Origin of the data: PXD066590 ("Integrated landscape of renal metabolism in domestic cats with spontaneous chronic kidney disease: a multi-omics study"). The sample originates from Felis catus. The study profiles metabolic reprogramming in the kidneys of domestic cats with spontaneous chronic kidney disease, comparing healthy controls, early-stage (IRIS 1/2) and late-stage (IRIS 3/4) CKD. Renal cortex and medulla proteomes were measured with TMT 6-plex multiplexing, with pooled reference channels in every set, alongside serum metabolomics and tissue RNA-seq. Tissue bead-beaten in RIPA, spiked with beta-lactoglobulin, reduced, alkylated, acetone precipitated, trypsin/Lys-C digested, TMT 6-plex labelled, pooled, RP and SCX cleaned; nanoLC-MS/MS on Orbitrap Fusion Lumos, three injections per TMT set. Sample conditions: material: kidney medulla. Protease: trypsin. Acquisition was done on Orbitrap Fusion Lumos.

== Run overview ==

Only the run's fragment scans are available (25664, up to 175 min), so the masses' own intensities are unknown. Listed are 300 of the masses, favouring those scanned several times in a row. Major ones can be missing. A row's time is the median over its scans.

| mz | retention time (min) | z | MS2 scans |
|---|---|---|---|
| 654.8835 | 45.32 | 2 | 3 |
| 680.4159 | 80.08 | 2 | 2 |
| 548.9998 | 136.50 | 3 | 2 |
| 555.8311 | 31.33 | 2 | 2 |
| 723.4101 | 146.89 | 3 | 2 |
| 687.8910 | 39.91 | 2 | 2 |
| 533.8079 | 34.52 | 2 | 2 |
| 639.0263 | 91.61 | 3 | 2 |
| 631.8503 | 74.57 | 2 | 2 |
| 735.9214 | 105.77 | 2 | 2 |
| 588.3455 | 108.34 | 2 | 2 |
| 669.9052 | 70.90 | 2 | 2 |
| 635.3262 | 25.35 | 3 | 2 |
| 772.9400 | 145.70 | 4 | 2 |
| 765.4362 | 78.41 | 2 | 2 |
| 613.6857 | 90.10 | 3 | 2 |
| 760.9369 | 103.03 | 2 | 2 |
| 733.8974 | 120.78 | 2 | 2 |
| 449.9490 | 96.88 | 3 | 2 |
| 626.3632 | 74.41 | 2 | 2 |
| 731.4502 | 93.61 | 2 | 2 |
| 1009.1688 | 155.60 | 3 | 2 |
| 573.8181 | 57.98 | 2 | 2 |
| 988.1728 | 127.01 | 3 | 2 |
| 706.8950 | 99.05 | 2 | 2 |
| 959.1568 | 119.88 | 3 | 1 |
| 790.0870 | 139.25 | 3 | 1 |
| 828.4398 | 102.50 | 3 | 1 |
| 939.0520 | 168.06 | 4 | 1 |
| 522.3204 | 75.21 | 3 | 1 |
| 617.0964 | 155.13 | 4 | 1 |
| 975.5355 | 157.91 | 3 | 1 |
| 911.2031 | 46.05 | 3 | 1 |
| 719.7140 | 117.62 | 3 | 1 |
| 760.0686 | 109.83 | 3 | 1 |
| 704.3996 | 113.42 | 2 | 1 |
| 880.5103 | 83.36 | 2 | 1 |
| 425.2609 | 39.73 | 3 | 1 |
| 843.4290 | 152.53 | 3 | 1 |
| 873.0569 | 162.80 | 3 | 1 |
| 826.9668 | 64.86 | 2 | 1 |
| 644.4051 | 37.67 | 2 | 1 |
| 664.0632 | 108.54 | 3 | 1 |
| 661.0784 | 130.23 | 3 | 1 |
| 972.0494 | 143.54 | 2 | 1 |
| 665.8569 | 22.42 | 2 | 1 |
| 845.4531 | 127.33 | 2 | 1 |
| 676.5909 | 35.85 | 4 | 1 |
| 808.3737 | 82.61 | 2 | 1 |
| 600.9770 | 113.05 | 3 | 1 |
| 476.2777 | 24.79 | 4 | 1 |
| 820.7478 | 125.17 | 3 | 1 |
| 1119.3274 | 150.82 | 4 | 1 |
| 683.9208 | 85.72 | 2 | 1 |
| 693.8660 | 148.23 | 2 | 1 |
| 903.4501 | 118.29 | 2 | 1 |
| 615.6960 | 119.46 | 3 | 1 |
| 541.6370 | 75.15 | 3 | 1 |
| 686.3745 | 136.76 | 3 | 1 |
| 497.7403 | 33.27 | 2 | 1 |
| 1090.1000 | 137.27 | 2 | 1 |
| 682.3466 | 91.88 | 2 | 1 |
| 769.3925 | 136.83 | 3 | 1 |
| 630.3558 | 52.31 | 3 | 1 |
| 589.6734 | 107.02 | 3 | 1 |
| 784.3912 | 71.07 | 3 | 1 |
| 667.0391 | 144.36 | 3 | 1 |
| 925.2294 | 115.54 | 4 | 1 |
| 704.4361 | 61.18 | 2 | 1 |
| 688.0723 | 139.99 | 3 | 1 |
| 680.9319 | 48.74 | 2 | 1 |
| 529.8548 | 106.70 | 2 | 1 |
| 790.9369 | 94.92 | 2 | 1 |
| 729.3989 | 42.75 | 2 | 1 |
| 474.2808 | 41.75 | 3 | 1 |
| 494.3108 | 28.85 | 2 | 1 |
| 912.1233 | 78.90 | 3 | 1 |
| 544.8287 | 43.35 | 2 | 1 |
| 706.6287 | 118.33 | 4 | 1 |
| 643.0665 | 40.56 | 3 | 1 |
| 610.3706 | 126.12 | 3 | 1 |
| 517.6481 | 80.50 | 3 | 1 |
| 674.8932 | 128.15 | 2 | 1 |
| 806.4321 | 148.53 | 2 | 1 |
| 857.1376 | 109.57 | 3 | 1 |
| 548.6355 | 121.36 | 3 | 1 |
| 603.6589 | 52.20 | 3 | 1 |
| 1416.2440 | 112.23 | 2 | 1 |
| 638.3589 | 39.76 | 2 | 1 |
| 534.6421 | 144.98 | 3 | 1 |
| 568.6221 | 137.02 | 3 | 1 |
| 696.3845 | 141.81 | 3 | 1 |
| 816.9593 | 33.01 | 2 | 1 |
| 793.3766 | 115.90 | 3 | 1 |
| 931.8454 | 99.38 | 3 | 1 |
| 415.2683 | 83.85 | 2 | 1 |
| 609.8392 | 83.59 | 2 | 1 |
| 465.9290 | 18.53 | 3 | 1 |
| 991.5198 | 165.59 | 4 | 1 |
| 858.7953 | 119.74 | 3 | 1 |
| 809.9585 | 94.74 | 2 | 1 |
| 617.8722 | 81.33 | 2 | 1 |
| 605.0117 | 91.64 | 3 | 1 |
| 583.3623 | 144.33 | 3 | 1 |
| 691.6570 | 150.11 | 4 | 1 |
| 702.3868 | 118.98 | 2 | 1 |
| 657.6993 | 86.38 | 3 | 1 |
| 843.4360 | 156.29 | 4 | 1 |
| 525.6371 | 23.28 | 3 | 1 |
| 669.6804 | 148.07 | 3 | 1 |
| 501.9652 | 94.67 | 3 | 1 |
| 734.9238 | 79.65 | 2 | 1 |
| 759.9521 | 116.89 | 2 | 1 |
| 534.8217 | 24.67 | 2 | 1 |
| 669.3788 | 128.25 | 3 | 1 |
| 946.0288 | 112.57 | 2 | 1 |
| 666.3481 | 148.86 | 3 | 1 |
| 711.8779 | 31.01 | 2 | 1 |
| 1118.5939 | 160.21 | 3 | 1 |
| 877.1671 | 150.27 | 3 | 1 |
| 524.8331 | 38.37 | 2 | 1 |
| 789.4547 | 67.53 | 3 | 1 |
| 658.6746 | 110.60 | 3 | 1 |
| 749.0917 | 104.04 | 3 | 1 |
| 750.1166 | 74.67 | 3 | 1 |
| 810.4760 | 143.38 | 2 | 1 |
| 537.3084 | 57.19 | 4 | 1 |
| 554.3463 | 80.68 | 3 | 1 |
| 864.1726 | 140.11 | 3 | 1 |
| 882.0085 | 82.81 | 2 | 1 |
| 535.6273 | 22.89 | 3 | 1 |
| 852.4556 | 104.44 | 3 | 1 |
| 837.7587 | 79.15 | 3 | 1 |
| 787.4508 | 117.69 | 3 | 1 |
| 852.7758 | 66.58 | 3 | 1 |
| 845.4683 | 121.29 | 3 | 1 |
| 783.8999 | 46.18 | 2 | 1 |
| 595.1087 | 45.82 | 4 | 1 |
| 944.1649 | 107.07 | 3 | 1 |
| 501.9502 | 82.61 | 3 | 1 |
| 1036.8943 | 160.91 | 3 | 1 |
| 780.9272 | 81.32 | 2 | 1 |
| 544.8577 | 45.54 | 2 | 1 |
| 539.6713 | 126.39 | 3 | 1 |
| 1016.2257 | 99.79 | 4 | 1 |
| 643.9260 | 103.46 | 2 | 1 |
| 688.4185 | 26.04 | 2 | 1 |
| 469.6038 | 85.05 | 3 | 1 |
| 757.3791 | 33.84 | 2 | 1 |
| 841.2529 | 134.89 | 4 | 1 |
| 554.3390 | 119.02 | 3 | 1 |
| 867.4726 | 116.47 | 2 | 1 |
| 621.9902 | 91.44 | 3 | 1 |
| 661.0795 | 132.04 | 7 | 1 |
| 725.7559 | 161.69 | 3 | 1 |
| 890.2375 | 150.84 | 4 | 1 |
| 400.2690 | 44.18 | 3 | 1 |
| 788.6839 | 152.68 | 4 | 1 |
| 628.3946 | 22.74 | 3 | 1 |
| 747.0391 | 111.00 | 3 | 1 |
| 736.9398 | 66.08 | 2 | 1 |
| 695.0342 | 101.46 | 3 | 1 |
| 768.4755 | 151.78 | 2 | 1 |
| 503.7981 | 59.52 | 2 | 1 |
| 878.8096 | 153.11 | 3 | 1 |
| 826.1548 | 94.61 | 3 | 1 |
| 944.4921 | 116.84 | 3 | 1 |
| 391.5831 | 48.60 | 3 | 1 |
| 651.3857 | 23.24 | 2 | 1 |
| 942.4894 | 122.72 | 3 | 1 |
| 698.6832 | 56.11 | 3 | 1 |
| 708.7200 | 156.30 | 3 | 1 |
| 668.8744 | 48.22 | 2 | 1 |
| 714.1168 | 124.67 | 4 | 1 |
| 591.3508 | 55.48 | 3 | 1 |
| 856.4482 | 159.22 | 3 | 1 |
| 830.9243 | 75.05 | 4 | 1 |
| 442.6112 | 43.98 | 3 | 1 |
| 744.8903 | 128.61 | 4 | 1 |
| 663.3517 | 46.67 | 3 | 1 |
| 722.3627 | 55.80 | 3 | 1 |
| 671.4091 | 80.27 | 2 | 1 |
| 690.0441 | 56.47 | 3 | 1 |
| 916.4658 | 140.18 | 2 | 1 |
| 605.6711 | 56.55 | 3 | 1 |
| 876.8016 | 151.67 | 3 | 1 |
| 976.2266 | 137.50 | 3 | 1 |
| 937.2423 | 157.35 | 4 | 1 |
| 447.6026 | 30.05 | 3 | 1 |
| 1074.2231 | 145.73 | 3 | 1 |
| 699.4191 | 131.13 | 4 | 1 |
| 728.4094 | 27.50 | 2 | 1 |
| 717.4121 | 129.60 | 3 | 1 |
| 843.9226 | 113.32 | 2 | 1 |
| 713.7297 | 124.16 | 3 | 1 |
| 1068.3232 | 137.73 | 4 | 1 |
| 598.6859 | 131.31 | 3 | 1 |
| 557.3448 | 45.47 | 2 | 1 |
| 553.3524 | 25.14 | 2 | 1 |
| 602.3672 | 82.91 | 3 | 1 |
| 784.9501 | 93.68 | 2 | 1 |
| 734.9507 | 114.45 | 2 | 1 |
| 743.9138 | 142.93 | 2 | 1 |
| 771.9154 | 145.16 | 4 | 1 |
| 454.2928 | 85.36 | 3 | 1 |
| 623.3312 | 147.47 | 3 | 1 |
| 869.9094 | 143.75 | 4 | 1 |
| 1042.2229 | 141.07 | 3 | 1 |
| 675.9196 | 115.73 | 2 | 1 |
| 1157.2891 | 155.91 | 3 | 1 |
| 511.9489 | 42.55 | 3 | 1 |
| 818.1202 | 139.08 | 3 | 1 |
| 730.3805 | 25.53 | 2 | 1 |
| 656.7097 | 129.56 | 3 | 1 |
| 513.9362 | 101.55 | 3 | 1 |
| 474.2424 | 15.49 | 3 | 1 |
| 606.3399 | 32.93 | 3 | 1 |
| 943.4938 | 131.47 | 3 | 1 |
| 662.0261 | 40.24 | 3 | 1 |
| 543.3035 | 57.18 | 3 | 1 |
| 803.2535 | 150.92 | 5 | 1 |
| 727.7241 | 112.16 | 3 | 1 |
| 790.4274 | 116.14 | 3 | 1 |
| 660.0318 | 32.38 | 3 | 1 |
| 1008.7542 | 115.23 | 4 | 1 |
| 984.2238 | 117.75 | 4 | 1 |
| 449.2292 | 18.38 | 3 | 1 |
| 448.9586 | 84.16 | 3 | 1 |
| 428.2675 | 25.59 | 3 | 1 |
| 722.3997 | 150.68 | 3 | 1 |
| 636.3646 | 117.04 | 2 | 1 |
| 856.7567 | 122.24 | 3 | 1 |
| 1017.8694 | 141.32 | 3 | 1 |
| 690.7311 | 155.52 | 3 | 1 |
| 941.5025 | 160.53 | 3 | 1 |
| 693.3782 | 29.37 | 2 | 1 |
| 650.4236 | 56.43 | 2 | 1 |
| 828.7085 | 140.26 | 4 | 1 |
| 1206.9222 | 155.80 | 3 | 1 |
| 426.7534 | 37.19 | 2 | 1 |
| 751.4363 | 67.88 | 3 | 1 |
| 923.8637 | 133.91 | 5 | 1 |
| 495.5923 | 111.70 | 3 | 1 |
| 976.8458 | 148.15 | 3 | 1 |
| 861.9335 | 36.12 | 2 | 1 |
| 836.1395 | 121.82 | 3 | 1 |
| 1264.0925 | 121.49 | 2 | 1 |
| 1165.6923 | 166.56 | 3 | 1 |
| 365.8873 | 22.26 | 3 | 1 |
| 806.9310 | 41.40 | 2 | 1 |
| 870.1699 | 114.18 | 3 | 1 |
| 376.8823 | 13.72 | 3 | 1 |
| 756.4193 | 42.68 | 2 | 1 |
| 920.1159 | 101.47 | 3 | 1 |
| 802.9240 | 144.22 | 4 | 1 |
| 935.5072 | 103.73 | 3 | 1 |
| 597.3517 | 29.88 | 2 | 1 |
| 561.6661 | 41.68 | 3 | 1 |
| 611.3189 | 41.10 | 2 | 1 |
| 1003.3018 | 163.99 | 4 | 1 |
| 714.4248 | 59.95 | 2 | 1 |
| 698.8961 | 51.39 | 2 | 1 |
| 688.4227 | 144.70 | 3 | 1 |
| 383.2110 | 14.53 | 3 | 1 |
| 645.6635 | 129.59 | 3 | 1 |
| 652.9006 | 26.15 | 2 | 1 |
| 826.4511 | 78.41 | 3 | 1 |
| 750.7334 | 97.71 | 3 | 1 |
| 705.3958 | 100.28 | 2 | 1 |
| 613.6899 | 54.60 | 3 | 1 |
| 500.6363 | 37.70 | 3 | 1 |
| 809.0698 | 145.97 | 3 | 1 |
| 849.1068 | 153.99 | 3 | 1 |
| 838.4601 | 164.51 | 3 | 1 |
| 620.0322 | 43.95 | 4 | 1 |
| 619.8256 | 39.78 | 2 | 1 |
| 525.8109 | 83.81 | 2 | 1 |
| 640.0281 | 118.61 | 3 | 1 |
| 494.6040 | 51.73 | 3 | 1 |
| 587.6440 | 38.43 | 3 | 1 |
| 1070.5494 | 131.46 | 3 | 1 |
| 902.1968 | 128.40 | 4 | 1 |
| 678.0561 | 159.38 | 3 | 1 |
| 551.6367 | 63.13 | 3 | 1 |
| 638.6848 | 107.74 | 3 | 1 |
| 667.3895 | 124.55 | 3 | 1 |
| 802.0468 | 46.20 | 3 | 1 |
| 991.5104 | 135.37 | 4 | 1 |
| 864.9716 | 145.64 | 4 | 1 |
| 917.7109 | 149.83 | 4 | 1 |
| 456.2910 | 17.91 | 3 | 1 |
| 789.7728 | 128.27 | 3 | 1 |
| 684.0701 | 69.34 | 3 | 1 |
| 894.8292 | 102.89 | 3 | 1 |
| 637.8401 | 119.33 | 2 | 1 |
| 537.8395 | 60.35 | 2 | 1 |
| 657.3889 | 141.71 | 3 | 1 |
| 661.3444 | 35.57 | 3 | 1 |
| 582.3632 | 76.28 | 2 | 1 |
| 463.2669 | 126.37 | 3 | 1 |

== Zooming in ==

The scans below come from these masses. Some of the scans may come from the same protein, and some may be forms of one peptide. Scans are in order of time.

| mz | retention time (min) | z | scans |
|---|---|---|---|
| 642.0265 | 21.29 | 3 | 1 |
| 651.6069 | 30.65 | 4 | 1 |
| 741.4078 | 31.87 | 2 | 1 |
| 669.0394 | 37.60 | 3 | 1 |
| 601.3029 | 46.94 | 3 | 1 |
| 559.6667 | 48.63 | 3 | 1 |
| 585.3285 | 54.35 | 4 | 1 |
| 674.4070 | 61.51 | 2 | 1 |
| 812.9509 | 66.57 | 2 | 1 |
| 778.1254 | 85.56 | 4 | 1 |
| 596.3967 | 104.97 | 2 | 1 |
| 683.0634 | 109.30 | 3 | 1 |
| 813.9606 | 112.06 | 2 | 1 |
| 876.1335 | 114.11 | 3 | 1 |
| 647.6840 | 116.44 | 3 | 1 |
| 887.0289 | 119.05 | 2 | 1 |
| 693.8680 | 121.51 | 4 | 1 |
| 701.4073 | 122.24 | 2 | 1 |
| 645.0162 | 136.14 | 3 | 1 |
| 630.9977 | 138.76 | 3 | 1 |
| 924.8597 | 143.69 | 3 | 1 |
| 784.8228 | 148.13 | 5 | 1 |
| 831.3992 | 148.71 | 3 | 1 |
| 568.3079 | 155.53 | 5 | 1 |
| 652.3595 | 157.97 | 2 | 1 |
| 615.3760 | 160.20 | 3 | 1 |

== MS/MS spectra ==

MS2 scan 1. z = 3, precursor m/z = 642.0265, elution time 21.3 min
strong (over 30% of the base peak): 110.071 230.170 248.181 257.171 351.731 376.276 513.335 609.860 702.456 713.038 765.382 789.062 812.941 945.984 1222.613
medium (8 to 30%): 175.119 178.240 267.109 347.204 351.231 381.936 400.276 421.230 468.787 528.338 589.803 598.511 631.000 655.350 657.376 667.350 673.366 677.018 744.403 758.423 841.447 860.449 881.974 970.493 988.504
Likeliest peptide: (tmt)-K(tmt)DPHQTSPLDTAR
Assignment confidence: very likely, 90%
What each peak is: 110.071 is imm(H), 351.731 is b2^2, 230.170 is whole tag, 702.456 is b2, 1222.613 is y11, 468.787 is b4^2, 347.204 is y3, 860.449 is y8, 988.504 is y9, 175.119 is y1, 970.493 is y9-18

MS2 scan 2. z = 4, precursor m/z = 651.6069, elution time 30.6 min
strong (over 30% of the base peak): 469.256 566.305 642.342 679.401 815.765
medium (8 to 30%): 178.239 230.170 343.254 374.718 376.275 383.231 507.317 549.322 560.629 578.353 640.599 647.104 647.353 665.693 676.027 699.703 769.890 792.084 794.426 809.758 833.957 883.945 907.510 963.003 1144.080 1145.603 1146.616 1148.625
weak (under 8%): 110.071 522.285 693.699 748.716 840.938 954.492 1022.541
Likeliest peptide: (tmt)-LHERGDASK(tmt)EDIDTAMK(tmt)
Assignment confidence: near certain, 99%
What each peak is: 566.305 is b11^3, 642.342 is b13^3, 679.401 is y4, 469.256 is b6^2, 230.170 is whole tag, 907.510 is y6, 647.104 is parent-18^4, 376.275 is y1, 578.353 is y3, 507.317 is y2, 794.426 is y5, 833.957 is y11^2, 963.003 is b13^2, 676.027 is b14^3, 699.703 is b15^3, 343.254 is b1, 665.693 is y14^3, 374.718 is b4-17^2, 647.353 is parent-17^4, 383.231 is b4^2, 1022.541 is y7, 954.492 is b13-17^2, 110.071 is imm(H)

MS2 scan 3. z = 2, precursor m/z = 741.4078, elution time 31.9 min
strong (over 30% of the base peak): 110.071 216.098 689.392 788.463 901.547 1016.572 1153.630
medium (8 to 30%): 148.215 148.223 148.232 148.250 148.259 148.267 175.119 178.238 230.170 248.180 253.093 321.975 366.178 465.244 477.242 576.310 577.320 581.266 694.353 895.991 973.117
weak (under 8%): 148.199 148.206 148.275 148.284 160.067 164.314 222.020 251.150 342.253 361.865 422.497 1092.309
Likeliest peptide: unassigned

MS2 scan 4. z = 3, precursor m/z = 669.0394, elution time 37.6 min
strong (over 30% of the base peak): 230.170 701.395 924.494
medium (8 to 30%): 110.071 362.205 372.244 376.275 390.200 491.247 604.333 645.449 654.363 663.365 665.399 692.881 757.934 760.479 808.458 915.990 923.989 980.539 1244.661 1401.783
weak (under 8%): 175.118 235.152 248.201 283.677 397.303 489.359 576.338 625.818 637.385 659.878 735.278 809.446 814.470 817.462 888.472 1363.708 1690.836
Likeliest peptide: (tmt)-C(cam)TLPLTGK(tmt)QC(cam)VNR
Assignment confidence: near certain, 99%
What each peak is: 230.170 is whole tag, 604.333 is b3, 915.990 is b12^2, 663.365 is parent-17^3, 491.247 is b2, 1401.783 is y10, 390.200 is b1, 757.934 is y11^2, 808.458 is y12^2, 665.399 is b8^2, 362.205 is a1, 692.881 is y10-17^2, 576.338 is a3, 175.118 is y1, 809.446 is b10^2, 814.470 is b5

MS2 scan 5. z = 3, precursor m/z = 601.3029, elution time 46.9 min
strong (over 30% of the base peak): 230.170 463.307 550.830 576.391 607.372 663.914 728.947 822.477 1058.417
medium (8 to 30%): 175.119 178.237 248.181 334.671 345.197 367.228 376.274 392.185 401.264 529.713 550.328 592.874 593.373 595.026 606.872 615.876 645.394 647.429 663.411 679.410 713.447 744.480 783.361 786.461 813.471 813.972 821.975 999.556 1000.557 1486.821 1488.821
Likeliest peptide: (tmt)-HWDDC(cam)DPALSK(tmt)
Assignment confidence: near certain, 99%
What each peak is: 463.307 is y2, 1058.417 is b6, 230.170 is whole tag, 576.391 is y3, 529.713 is b6^2, 744.480 is y5, 376.274 is y1, 783.361 is b4, 367.228 is b1, 392.185 is b4^2, 647.429 is y4, 334.671 is b3^2

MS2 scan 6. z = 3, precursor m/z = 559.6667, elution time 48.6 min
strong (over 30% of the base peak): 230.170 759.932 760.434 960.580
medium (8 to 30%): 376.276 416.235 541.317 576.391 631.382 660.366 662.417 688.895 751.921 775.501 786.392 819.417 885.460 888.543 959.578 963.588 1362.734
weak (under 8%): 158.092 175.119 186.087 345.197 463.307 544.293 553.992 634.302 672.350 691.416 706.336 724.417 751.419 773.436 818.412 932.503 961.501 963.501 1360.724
Likeliest peptide: (tmt)-ADQAGNVIFRK(tmt)
Assignment confidence: near certain, 99%
What each peak is: 230.170 is whole tag, 631.382 is y9^2, 786.392 is b6, 662.417 is y3-17, 376.276 is y1, 416.235 is b2, 885.460 is b7, 775.501 is y4-17, 688.895 is y10^2, 672.350 is b5, 544.293 is b3, 553.992 is parent-17^3

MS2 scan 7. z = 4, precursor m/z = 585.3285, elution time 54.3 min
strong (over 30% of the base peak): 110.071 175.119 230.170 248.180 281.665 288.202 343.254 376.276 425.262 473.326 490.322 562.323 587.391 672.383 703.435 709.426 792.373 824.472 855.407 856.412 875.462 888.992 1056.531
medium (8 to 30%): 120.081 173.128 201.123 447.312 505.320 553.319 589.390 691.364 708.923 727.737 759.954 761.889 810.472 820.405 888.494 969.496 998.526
Likeliest peptide: (tmt)-LFVGGIK(tmt)EDTEEHHLR
Assignment confidence: toss-up, 50%
Other candidates: (tmt)-IFVGGIK(tmt)EDTEEHHLR - toss-up, 50%
What each peak is (top candidate): 425.262 is y3, 709.426 is b9^2, 230.170 is whole tag, 110.071 is imm(H), 562.323 is y4, 490.322 is b2, 888.992 is b12^2, 587.391 is b7^2, 343.254 is b1, 281.665 is y4^2, 703.435 is b5, 875.462 is y13^2, 175.119 is y1, 824.472 is b11^2, 288.202 is y2, 691.364 is y5, 759.954 is b10^2, 120.081 is imm(F), 761.889 is y10^2, 820.405 is y6, 589.390 is b3, 998.526 is y15^2

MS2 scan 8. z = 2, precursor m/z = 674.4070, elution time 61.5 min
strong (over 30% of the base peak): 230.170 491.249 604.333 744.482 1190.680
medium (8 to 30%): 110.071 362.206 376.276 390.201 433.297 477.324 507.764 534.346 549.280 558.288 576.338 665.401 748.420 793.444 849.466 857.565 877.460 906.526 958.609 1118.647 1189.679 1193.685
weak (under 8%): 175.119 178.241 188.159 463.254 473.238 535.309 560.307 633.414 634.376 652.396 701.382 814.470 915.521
Compared with scan 4, this peptide measures about 657.30 Da lighter. Shared peaks include that scan's b1, b2, b3 and b5. Shifted by that mass: scan 4's y10 to 744.482 (y5 here).
Likeliest peptide: (tmt)-C(cam)TLPLTGK(tmt)
Assignment confidence: near certain, 99%
What each peak is: 744.482 is y5, 604.333 is b3, 230.170 is whole tag, 491.249 is b2, 390.201 is b1, 433.297 is y2, 576.338 is a3, 534.346 is y3, 376.276 is y1, 958.609 is y7, 857.565 is y6, 665.401 is parent-18^2, 362.206 is a1, 463.254 is a2, 814.470 is b5, 473.238 is b2-18, 701.382 is b4, 915.521 is b6
Probable co-eluting peptide: (tmt)-ASFVNEHTIC(cam)GVTK(tmt) (3+, m/z 674.37): 477.324 is y2, 535.309 is b3, 633.414 is y4, 634.376 is b4, 748.420 is b5, 793.444 is y5, 877.460 is b6, 906.526 is y6

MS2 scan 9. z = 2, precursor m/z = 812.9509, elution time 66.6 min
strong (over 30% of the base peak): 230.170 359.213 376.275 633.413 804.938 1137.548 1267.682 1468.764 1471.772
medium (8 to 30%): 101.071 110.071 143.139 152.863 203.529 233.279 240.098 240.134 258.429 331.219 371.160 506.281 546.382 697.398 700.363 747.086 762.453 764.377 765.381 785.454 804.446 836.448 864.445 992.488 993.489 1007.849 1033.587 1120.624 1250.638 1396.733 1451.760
Likeliest peptide: (tmt)-EFSGNVESGLK(tmt)
Assignment confidence: near certain, 99%
What each peak is: 230.170 is whole tag, 376.275 is y1, 633.413 is y4, 359.213 is b1, 762.453 is y5, 331.219 is a1, 764.377 is b5, 506.281 is b2, 546.382 is y3, 992.488 is b7

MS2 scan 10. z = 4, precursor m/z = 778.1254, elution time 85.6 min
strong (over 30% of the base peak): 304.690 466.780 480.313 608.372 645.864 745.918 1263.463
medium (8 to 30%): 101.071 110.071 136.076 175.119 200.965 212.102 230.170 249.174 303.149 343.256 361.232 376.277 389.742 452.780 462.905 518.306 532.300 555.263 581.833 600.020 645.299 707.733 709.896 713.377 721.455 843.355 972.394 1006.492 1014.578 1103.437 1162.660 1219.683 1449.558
Likeliest peptide: not identified

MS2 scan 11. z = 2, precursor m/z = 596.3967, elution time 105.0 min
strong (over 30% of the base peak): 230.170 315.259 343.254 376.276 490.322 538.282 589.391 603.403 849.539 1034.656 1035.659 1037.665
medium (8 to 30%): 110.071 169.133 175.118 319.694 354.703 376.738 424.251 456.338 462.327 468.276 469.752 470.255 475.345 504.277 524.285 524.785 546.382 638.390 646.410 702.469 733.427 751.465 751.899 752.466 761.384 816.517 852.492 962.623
Likeliest peptide: (tmt)-LFVGGIK(tmt)
Assignment confidence: long shot, 35%
Other candidates: (tmt)-IFVGGIK(tmt) - long shot, 35%
What each peak is (top candidate): 230.170 is whole tag, 849.539 is y6, 376.276 is y1, 343.254 is b1, 603.403 is y4, 490.322 is b2, 315.259 is a1, 589.391 is b3, 702.469 is y5, 816.517 is b6, 546.382 is y3, 646.410 is b4, 462.327 is a2

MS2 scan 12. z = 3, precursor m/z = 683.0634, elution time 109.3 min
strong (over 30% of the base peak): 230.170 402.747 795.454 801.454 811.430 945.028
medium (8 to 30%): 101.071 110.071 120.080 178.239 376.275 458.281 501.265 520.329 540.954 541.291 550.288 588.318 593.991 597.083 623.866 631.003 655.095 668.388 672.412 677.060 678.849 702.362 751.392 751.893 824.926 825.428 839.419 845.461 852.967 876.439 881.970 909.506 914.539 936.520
Likeliest peptide: (tmt)-IDTIEIITDRQSGK(tmt)
Assignment confidence: near certain, 99%
What each peak is: 230.170 is whole tag, 402.747 is y5^2, 801.454 is b5, 795.454 is y12^2, 623.866 is y9^2, 458.281 is b2, 677.060 is parent-18^3, 914.539 is b6, 672.412 is b4, 376.275 is y1, 852.967 is y13^2, 520.329 is y3, 101.071 is imm(Q)

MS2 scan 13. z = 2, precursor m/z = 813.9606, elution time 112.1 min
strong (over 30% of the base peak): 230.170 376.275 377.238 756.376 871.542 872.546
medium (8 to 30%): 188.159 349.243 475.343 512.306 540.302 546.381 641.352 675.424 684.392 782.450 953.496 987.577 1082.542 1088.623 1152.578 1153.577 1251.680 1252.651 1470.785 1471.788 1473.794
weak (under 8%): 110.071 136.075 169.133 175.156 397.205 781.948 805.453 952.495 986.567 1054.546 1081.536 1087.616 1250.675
Likeliest peptide: (tmt)-FYTDPVEAVK(tmt)
Assignment confidence: near certain, 99%
What each peak is: 756.376 is b4, 230.170 is whole tag, 871.542 is y6, 376.275 is y1, 377.238 is b1, 546.381 is y3, 475.343 is y2, 540.302 is b2, 349.243 is a1, 675.424 is y4, 512.306 is a2, 641.352 is b3, 1152.578 is b8, 1081.536 is b7, 397.205 is internal PVEA, 952.495 is b6, 805.453 is parent-17^2, 1250.675 is y9, 986.567 is y7, 1087.616 is y8, 136.075 is imm(Y)

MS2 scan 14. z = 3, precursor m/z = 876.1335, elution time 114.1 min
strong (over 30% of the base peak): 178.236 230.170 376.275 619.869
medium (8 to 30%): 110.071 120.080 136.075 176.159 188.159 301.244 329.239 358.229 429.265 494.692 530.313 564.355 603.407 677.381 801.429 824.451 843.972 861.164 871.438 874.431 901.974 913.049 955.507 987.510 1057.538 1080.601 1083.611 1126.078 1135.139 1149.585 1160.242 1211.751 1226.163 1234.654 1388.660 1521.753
Likeliest peptide: (tmt)-VENC(cam)AALSGAAN(deam)GK(tmt)WFDK(tmt)
Assignment confidence: likely, 75%
What each peak is: 230.170 is whole tag, 619.869 is y6^2, 376.275 is y1, 1388.660 is b12, 301.244 is a1, 677.381 is y7^2, 901.974 is b14^2, 1149.585 is y17^2, 874.431 is b6, 987.510 is b7, 824.451 is y4, 329.239 is b1, 120.080 is imm(F), 530.313 is internal N(deam)GK(tmt)

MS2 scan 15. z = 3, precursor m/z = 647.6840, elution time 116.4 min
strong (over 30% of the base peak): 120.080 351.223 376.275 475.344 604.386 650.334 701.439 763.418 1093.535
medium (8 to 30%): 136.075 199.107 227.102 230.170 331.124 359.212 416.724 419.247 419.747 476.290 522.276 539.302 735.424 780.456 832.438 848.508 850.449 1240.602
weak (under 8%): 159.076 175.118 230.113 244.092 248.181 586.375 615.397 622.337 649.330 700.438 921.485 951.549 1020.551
Likeliest peptide: (tmt)-EYQISAGDFPEVK(tmt)
Assignment confidence: near certain, 99%
What each peak is: 701.439 is y4, 1093.535 is b8, 650.334 is b3, 376.275 is y1, 475.344 is y2, 120.080 is imm(F), 351.223 is y4^2, 763.418 is b4, 604.386 is y3, 230.170 is whole tag, 522.276 is b2, 850.449 is b5, 227.102 is internal PE, 199.107 is internal PE-28, 832.438 is b5-18, 359.212 is b1, 1240.602 is b9, 136.075 is imm(Y), 848.508 is y5, 735.424 is a4, 331.124 is internal SAGD, 586.375 is y3-18, 921.485 is b6, 244.092 is internal AGD, 159.076 is internal SA, 622.337 is a3, 1020.551 is y7

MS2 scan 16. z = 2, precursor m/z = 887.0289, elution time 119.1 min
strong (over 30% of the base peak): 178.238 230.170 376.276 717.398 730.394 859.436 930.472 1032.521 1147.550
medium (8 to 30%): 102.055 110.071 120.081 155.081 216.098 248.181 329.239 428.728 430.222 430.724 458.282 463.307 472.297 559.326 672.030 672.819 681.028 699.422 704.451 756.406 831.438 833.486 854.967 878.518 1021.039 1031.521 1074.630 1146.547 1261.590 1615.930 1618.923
Likeliest peptide: (tmt)-LEVQLQELQSK(tmt)
Assignment confidence: near certain, 99%
What each peak is: 230.170 is whole tag, 376.276 is y1, 472.297 is b2, 699.422 is b4, 102.055 is imm(E), 878.518 is parent-17^2, 1074.630 is y7, 833.486 is y5, 704.451 is y4, 463.307 is y2

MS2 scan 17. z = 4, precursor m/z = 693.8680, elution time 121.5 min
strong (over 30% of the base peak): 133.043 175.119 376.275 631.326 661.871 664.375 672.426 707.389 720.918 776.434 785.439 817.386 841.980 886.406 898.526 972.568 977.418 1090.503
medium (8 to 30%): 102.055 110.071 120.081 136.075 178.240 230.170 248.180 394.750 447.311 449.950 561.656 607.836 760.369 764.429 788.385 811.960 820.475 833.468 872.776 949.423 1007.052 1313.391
Likeliest peptide: (tmt)-GAGTDEGC(cam)LIEILASRTPEEIRR
Assignment confidence: very likely, 90%
What each peak is: 785.439 is y13^2, 977.418 is b8, 175.119 is y1, 631.326 is b5, 841.980 is y14^2, 817.386 is b7, 720.918 is y12^2, 898.526 is y15^2, 1090.503 is b9, 133.043 is imm(C(cam)), 664.375 is y11^2, 776.434 is y13-18^2, 833.468 is y14-17^2, 607.836 is y10^2, 760.369 is b6, 230.170 is whole tag, 561.656 is y14^3, 949.423 is a8, 1007.052 is y17^2, 102.055 is imm(E)

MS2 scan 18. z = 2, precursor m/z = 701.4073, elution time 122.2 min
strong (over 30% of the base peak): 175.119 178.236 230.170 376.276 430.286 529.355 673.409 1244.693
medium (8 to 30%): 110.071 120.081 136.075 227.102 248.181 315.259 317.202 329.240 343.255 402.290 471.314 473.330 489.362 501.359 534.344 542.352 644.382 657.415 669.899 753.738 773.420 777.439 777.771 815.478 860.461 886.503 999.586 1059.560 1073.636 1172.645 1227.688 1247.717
Likeliest peptide: (tmt)-LQAAC(cam)LLLDR
Assignment confidence: near certain, 99%
What each peak is: 230.170 is whole tag, 175.119 is y1, 1059.560 is y9, 315.259 is a1, 773.420 is b5, 343.255 is b1, 471.314 is b2, 886.503 is b6, 1227.688 is b9, 860.461 is y7, 999.586 is b7, 542.352 is b3

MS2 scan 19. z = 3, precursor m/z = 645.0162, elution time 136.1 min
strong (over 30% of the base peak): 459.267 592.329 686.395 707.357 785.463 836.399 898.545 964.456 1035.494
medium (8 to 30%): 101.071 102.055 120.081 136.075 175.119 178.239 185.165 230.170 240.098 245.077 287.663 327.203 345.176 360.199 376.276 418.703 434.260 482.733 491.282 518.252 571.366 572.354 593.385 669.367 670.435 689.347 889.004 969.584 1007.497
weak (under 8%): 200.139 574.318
Likeliest peptide: (tmt)-GFGTDEQAIVNIVANR
Assignment confidence: near certain, 99%
What each peak is: 707.357 is b5, 785.463 is y7, 686.395 is y6, 1035.494 is b8, 836.399 is b6, 964.456 is b7, 898.545 is y8, 592.329 is b4, 459.267 is y4, 969.584 is y9, 572.354 is y5, 230.170 is whole tag, 360.199 is y3, 491.282 is b3, 245.077 is internal DE, 102.055 is imm(E), 175.119 is y1, 434.260 is b2, 327.203 is internal IVN, 1007.497 is a8, 120.081 is imm(F), 689.347 is b5-18, 669.367 is y6-17, 101.071 is imm(Q), 574.318 is b4-18

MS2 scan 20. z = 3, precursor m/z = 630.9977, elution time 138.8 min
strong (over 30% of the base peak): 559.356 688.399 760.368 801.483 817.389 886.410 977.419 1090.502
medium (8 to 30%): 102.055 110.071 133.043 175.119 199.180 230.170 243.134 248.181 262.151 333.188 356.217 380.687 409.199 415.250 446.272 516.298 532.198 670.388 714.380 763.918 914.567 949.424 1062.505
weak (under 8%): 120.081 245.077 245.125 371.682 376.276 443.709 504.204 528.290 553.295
Relative to scan 17, the neutral mass is about 881.47 Da lighter. Shared peaks include that scan's b6, b7, b8, b9 and y1.
Likeliest peptide: (tmt)-GAGTDEGC(cam)LIEILASR
Assignment confidence: near certain, 99%
What each peak is: 688.399 is y6, 801.483 is y7, 977.419 is b8, 559.356 is y5, 817.389 is b7, 760.368 is b6, 1090.502 is b9, 446.272 is y4, 914.567 is y8, 949.424 is a8, 333.188 is y3, 175.119 is y1, 516.298 is b4, 243.134 is internal IE, 133.043 is imm(C(cam)), 262.151 is y2, 1062.505 is a9, 415.250 is b3, 230.170 is whole tag, 670.388 is y6-18, 102.055 is imm(E), 356.217 is internal LIE, 245.125 is y2-17, 245.077 is internal DE

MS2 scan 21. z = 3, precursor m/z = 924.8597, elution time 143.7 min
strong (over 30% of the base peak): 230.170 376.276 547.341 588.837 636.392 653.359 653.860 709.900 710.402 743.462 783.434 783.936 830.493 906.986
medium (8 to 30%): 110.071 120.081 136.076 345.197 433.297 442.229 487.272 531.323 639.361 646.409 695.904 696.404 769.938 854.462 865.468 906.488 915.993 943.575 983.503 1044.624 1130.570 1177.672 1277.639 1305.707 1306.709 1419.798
Likeliest peptide: (tmt)-DK(tmt)PVYDELFYTLSPVNGK(tmt)
Assignment confidence: very likely, 90%
What each peak is: 710.402 is b8^2 iso1, 653.860 is b7^2 iso1, 709.900 is b8^2, 653.359 is b7^2, 743.462 is y5, 588.837 is b6^2, 830.493 is y6, 230.170 is whole tag, 547.341 is y3, 376.276 is y1, 783.434 is b9^2, 433.297 is y2, 345.197 is b1, 646.409 is y4, 120.081 is imm(F), 136.076 is imm(Y), 1044.624 is y8, 943.575 is y7, 906.488 is b11-18^2, 531.323 is b5^2, 1306.709 is b7 iso1, 1305.707 is b7

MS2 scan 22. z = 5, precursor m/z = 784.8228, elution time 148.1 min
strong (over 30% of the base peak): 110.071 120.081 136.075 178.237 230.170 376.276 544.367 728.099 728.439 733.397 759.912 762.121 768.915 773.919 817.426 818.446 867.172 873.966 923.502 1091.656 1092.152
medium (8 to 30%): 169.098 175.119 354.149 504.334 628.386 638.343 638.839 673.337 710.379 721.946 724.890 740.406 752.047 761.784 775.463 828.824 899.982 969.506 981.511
Likeliest peptide: VADAHLDK(tmt)VESAAVYYLVLDVK(tmt)ESDC(cam)PVLSR
Assignment confidence: very likely, 90%
What each peak is: 136.075 is imm(Y), 768.915 is b13^2, 818.446 is b14^2, 873.966 is y13^2, 817.426 is y12^2, 923.502 is y14^2, 733.397 is b12^2, 230.170 is whole tag, 759.912 is y11^2, 110.071 is imm(H), 981.511 is b16^2, 724.890 is b12-17^2, 899.982 is b15^2, 710.379 is y10^2, 175.119 is y1

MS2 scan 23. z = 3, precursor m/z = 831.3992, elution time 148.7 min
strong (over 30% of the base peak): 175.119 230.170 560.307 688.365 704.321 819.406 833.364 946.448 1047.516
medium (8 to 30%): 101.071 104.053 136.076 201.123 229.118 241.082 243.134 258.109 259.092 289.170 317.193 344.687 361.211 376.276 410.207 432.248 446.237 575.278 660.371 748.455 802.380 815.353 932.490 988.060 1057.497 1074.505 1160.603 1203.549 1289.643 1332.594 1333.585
Likeliest peptide: (tmt)-MAQQMLDLEEQLEEEEAAR
Assignment confidence: near certain, 99%
What each peak is: 688.365 is b4, 1047.516 is b7, 819.406 is b5, 833.364 is y7, 946.448 is y8, 560.307 is b3, 704.321 is y6, 230.170 is whole tag, 175.119 is y1, 432.248 is b2, 317.193 is y3, 932.490 is b6, 104.053 is imm(M), 575.278 is y5, 1074.505 is y9, 241.082 is internal EE-18, 446.237 is y4, 259.092 is internal EE, 1203.549 is y10, 1289.643 is b9, 243.134 is internal LE, 201.123 is internal LD-28, 815.353 is y7-18, 1160.603 is b8, 258.109 is internal EQ, 229.118 is internal LD, 361.211 is b1, 101.071 is imm(Q), 660.371 is a4, 802.380 is b5-17, 1332.594 is y11

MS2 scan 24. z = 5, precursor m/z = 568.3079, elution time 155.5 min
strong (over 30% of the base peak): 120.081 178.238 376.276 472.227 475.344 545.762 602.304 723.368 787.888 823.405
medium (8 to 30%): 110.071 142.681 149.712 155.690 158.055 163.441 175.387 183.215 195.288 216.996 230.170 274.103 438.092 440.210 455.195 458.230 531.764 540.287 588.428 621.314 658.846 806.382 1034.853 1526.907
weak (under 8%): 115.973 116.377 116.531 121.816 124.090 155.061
Likeliest peptide: (tmt)-EFN(deam)GQHFILEEAITGDFALVK(tmt)
Assignment confidence: very likely, 95%
What each peak is: 376.276 is y1, 475.344 is y2, 823.405 is b12^2, 602.304 is b8^2, 545.762 is b7^2, 120.081 is imm(F), 787.888 is b11^2, 472.227 is b6^2, 723.368 is b10^2, 588.428 is y3, 658.846 is b9^2, 110.071 is imm(H), 230.170 is whole tag, 274.103 is internal TGD, 621.314 is b3, 806.382 is b5

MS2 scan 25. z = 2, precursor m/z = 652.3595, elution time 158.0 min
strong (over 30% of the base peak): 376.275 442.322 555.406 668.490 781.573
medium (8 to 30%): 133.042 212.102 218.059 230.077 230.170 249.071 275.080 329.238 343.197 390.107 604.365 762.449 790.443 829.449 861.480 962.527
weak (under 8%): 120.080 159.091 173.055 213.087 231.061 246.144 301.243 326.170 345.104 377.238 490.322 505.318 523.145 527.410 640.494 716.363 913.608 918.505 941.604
Likeliest peptide: (tmt)-VLLILC(cam)GGDD
Assignment confidence: near certain, 99%
What each peak is: 668.490 is b4, 555.406 is b3, 781.573 is b5, 442.322 is b2, 230.170 is whole tag, 390.107 is internal C(cam)GGD, 329.238 is b1, 249.071 is y2, 230.077 is internal GGD, 133.042 is imm(C(cam)), 275.080 is internal C(cam)GG, 218.059 is internal C(cam)G, 913.608 is a6, 523.145 is y5, 527.410 is a3, 941.604 is b6, 640.494 is a4, 173.055 is internal GD, 301.243 is a1, 231.061 is y2-18, 345.104 is y4-18

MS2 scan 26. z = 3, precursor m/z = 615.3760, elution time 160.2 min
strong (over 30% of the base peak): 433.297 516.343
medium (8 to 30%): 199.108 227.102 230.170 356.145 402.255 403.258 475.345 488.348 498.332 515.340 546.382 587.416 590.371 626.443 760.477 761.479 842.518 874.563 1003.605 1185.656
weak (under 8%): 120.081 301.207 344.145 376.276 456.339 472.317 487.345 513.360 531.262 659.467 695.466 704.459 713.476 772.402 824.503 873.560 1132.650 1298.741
Likeliest peptide: (tmt)-LLGLSELDDLLGK(tmt)
Assignment confidence: near certain, 99%
What each peak is: 433.297 is y2, 230.170 is whole tag, 842.518 is b6, 1185.656 is b9, 546.382 is y3, 626.443 is b4, 376.276 is y1, 513.360 is b3, 713.476 is b5, 695.466 is b5-18, 344.145 is internal LDD, 824.503 is b6-18, 1298.741 is b10, 456.339 is b2, 659.467 is y4

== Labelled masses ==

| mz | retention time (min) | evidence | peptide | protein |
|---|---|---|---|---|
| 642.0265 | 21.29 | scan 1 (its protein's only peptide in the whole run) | (tmt)-K(tmt)DPHQTSPLDTAR | PLEKHA6 (rests on one peptide) |
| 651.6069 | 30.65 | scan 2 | (tmt)-LHERGDASK(tmt)EDIDTAMK(tmt) | HADH |
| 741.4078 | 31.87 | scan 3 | unknown | - |
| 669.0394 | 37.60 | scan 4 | (tmt)-C(cam)TLPLTGK(tmt)QC(cam)VNR | OXCT1 |
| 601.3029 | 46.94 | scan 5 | (tmt)-HWDDC(cam)DPALSK(tmt) | HRG |
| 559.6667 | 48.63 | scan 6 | (tmt)-ADQAGNVIFRK(tmt) | OXCT1 |
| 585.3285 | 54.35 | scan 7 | (tmt)-LFVGGIK(tmt)EDTEEHHLR (I or L uncertain) | HNRNPA2B1 |
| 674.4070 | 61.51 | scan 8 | (tmt)-C(cam)TLPLTGK(tmt) | OXCT1 |
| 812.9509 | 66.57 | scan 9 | (tmt)-EFSGNVESGLK(tmt) | PPP3CB |
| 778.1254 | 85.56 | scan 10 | unknown | - |
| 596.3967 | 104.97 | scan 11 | (tmt)-LFVGGIK(tmt) (only a guess) | HNRNPA2B1, if the peptide is right |
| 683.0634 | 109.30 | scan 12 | (tmt)-IDTIEIITDRQSGK(tmt) | HNRNPA2B1 |
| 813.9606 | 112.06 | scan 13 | (tmt)-FYTDPVEAVK(tmt) | OXCT1 |
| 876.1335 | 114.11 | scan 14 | (tmt)-VENC(cam)AALSGAAN(deam)GK(tmt)WFDK(tmt) (uncertain) | CLEC3B, if the peptide is right |
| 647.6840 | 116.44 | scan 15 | (tmt)-EYQISAGDFPEVK(tmt) | EHD4 |
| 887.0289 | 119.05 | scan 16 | (tmt)-LEVQLQELQSK(tmt) | MYH11 |
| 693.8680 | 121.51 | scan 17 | (tmt)-GAGTDEGC(cam)LIEILASRTPEEIRR | ANXA5 |
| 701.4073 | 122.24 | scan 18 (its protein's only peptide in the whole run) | (tmt)-LQAAC(cam)LLLDR | DIO1 (rests on one peptide) |
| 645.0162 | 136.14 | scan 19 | (tmt)-GFGTDEQAIVNIVANR | PPP3CB |
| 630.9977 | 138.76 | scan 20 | (tmt)-GAGTDEGC(cam)LIEILASR | ANXA5 |
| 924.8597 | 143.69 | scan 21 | (tmt)-DK(tmt)PVYDELFYTLSPVNGK(tmt) | EHD4 |
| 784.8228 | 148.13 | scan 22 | VADAHLDK(tmt)VESAAVYYLVLDVK(tmt)ESDC(cam)PVLSR | HRG |
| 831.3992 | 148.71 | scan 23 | (tmt)-MAQQMLDLEEQLEEEEAAR | MYH11 |
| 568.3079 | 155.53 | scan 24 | (tmt)-EFN(deam)GQHFILEEAITGDFALVK(tmt) | OXCT1 |
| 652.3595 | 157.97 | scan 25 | (tmt)-VLLILC(cam)GGDD | ANXA5 |
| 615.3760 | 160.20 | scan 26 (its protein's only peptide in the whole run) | (tmt)-LLGLSELDDLLGK(tmt) | PKP4 (rests on one peptide) |

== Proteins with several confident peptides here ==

- Scans 4, 6, 8, 13 and 24: 5 peptides of Succinyl-CoA:3-ketoacid-coenzyme A transferase (OXCT1, A0ABI7Z214). These scans cover residues 42-51, 191-211, 215-225 and 456-468 of its 520 residues.
- Scans 5 and 22: 2 peptides of Histidine-rich glycoprotein (HRG, A0ABI7ZG80). These scans cover residues 70-100 and 102-112 of its 571 residues.
- Scans 7 and 12: 2 peptides of Heterogeneous nuclear ribonucleoproteins A2/B1 (HNRNPA2B1, A0ABI7XMU6). These scans cover residues 160-175 and 184-197 of its 399 residues. Scan 11 may belong here too.
- Scans 9 and 19: 2 peptides of Annexin (PPP3CB, A0ABI7ZKJ9). These scans cover residues 233-248 and 431-441 of its 521 residues.
- Scans 15 and 21: 2 peptides of EH domain containing 4 (EHD4, A0ABI7XMM9). These scans cover residues 377-389 and 476-493 of its 570 residues.
- Scans 16 and 23: 2 peptides of Myosin heavy chain 11 (MYH11, A0ABI7XPR3). These scans cover residues 948-966 and 1257-1267 of its 1972 residues.
- Scans 17, 20 and 25: 3 peptides of Annexin (ANXA5, A0ABI7ZFW7). These scans cover residues 122-144 and 331-340 of its 340 residues.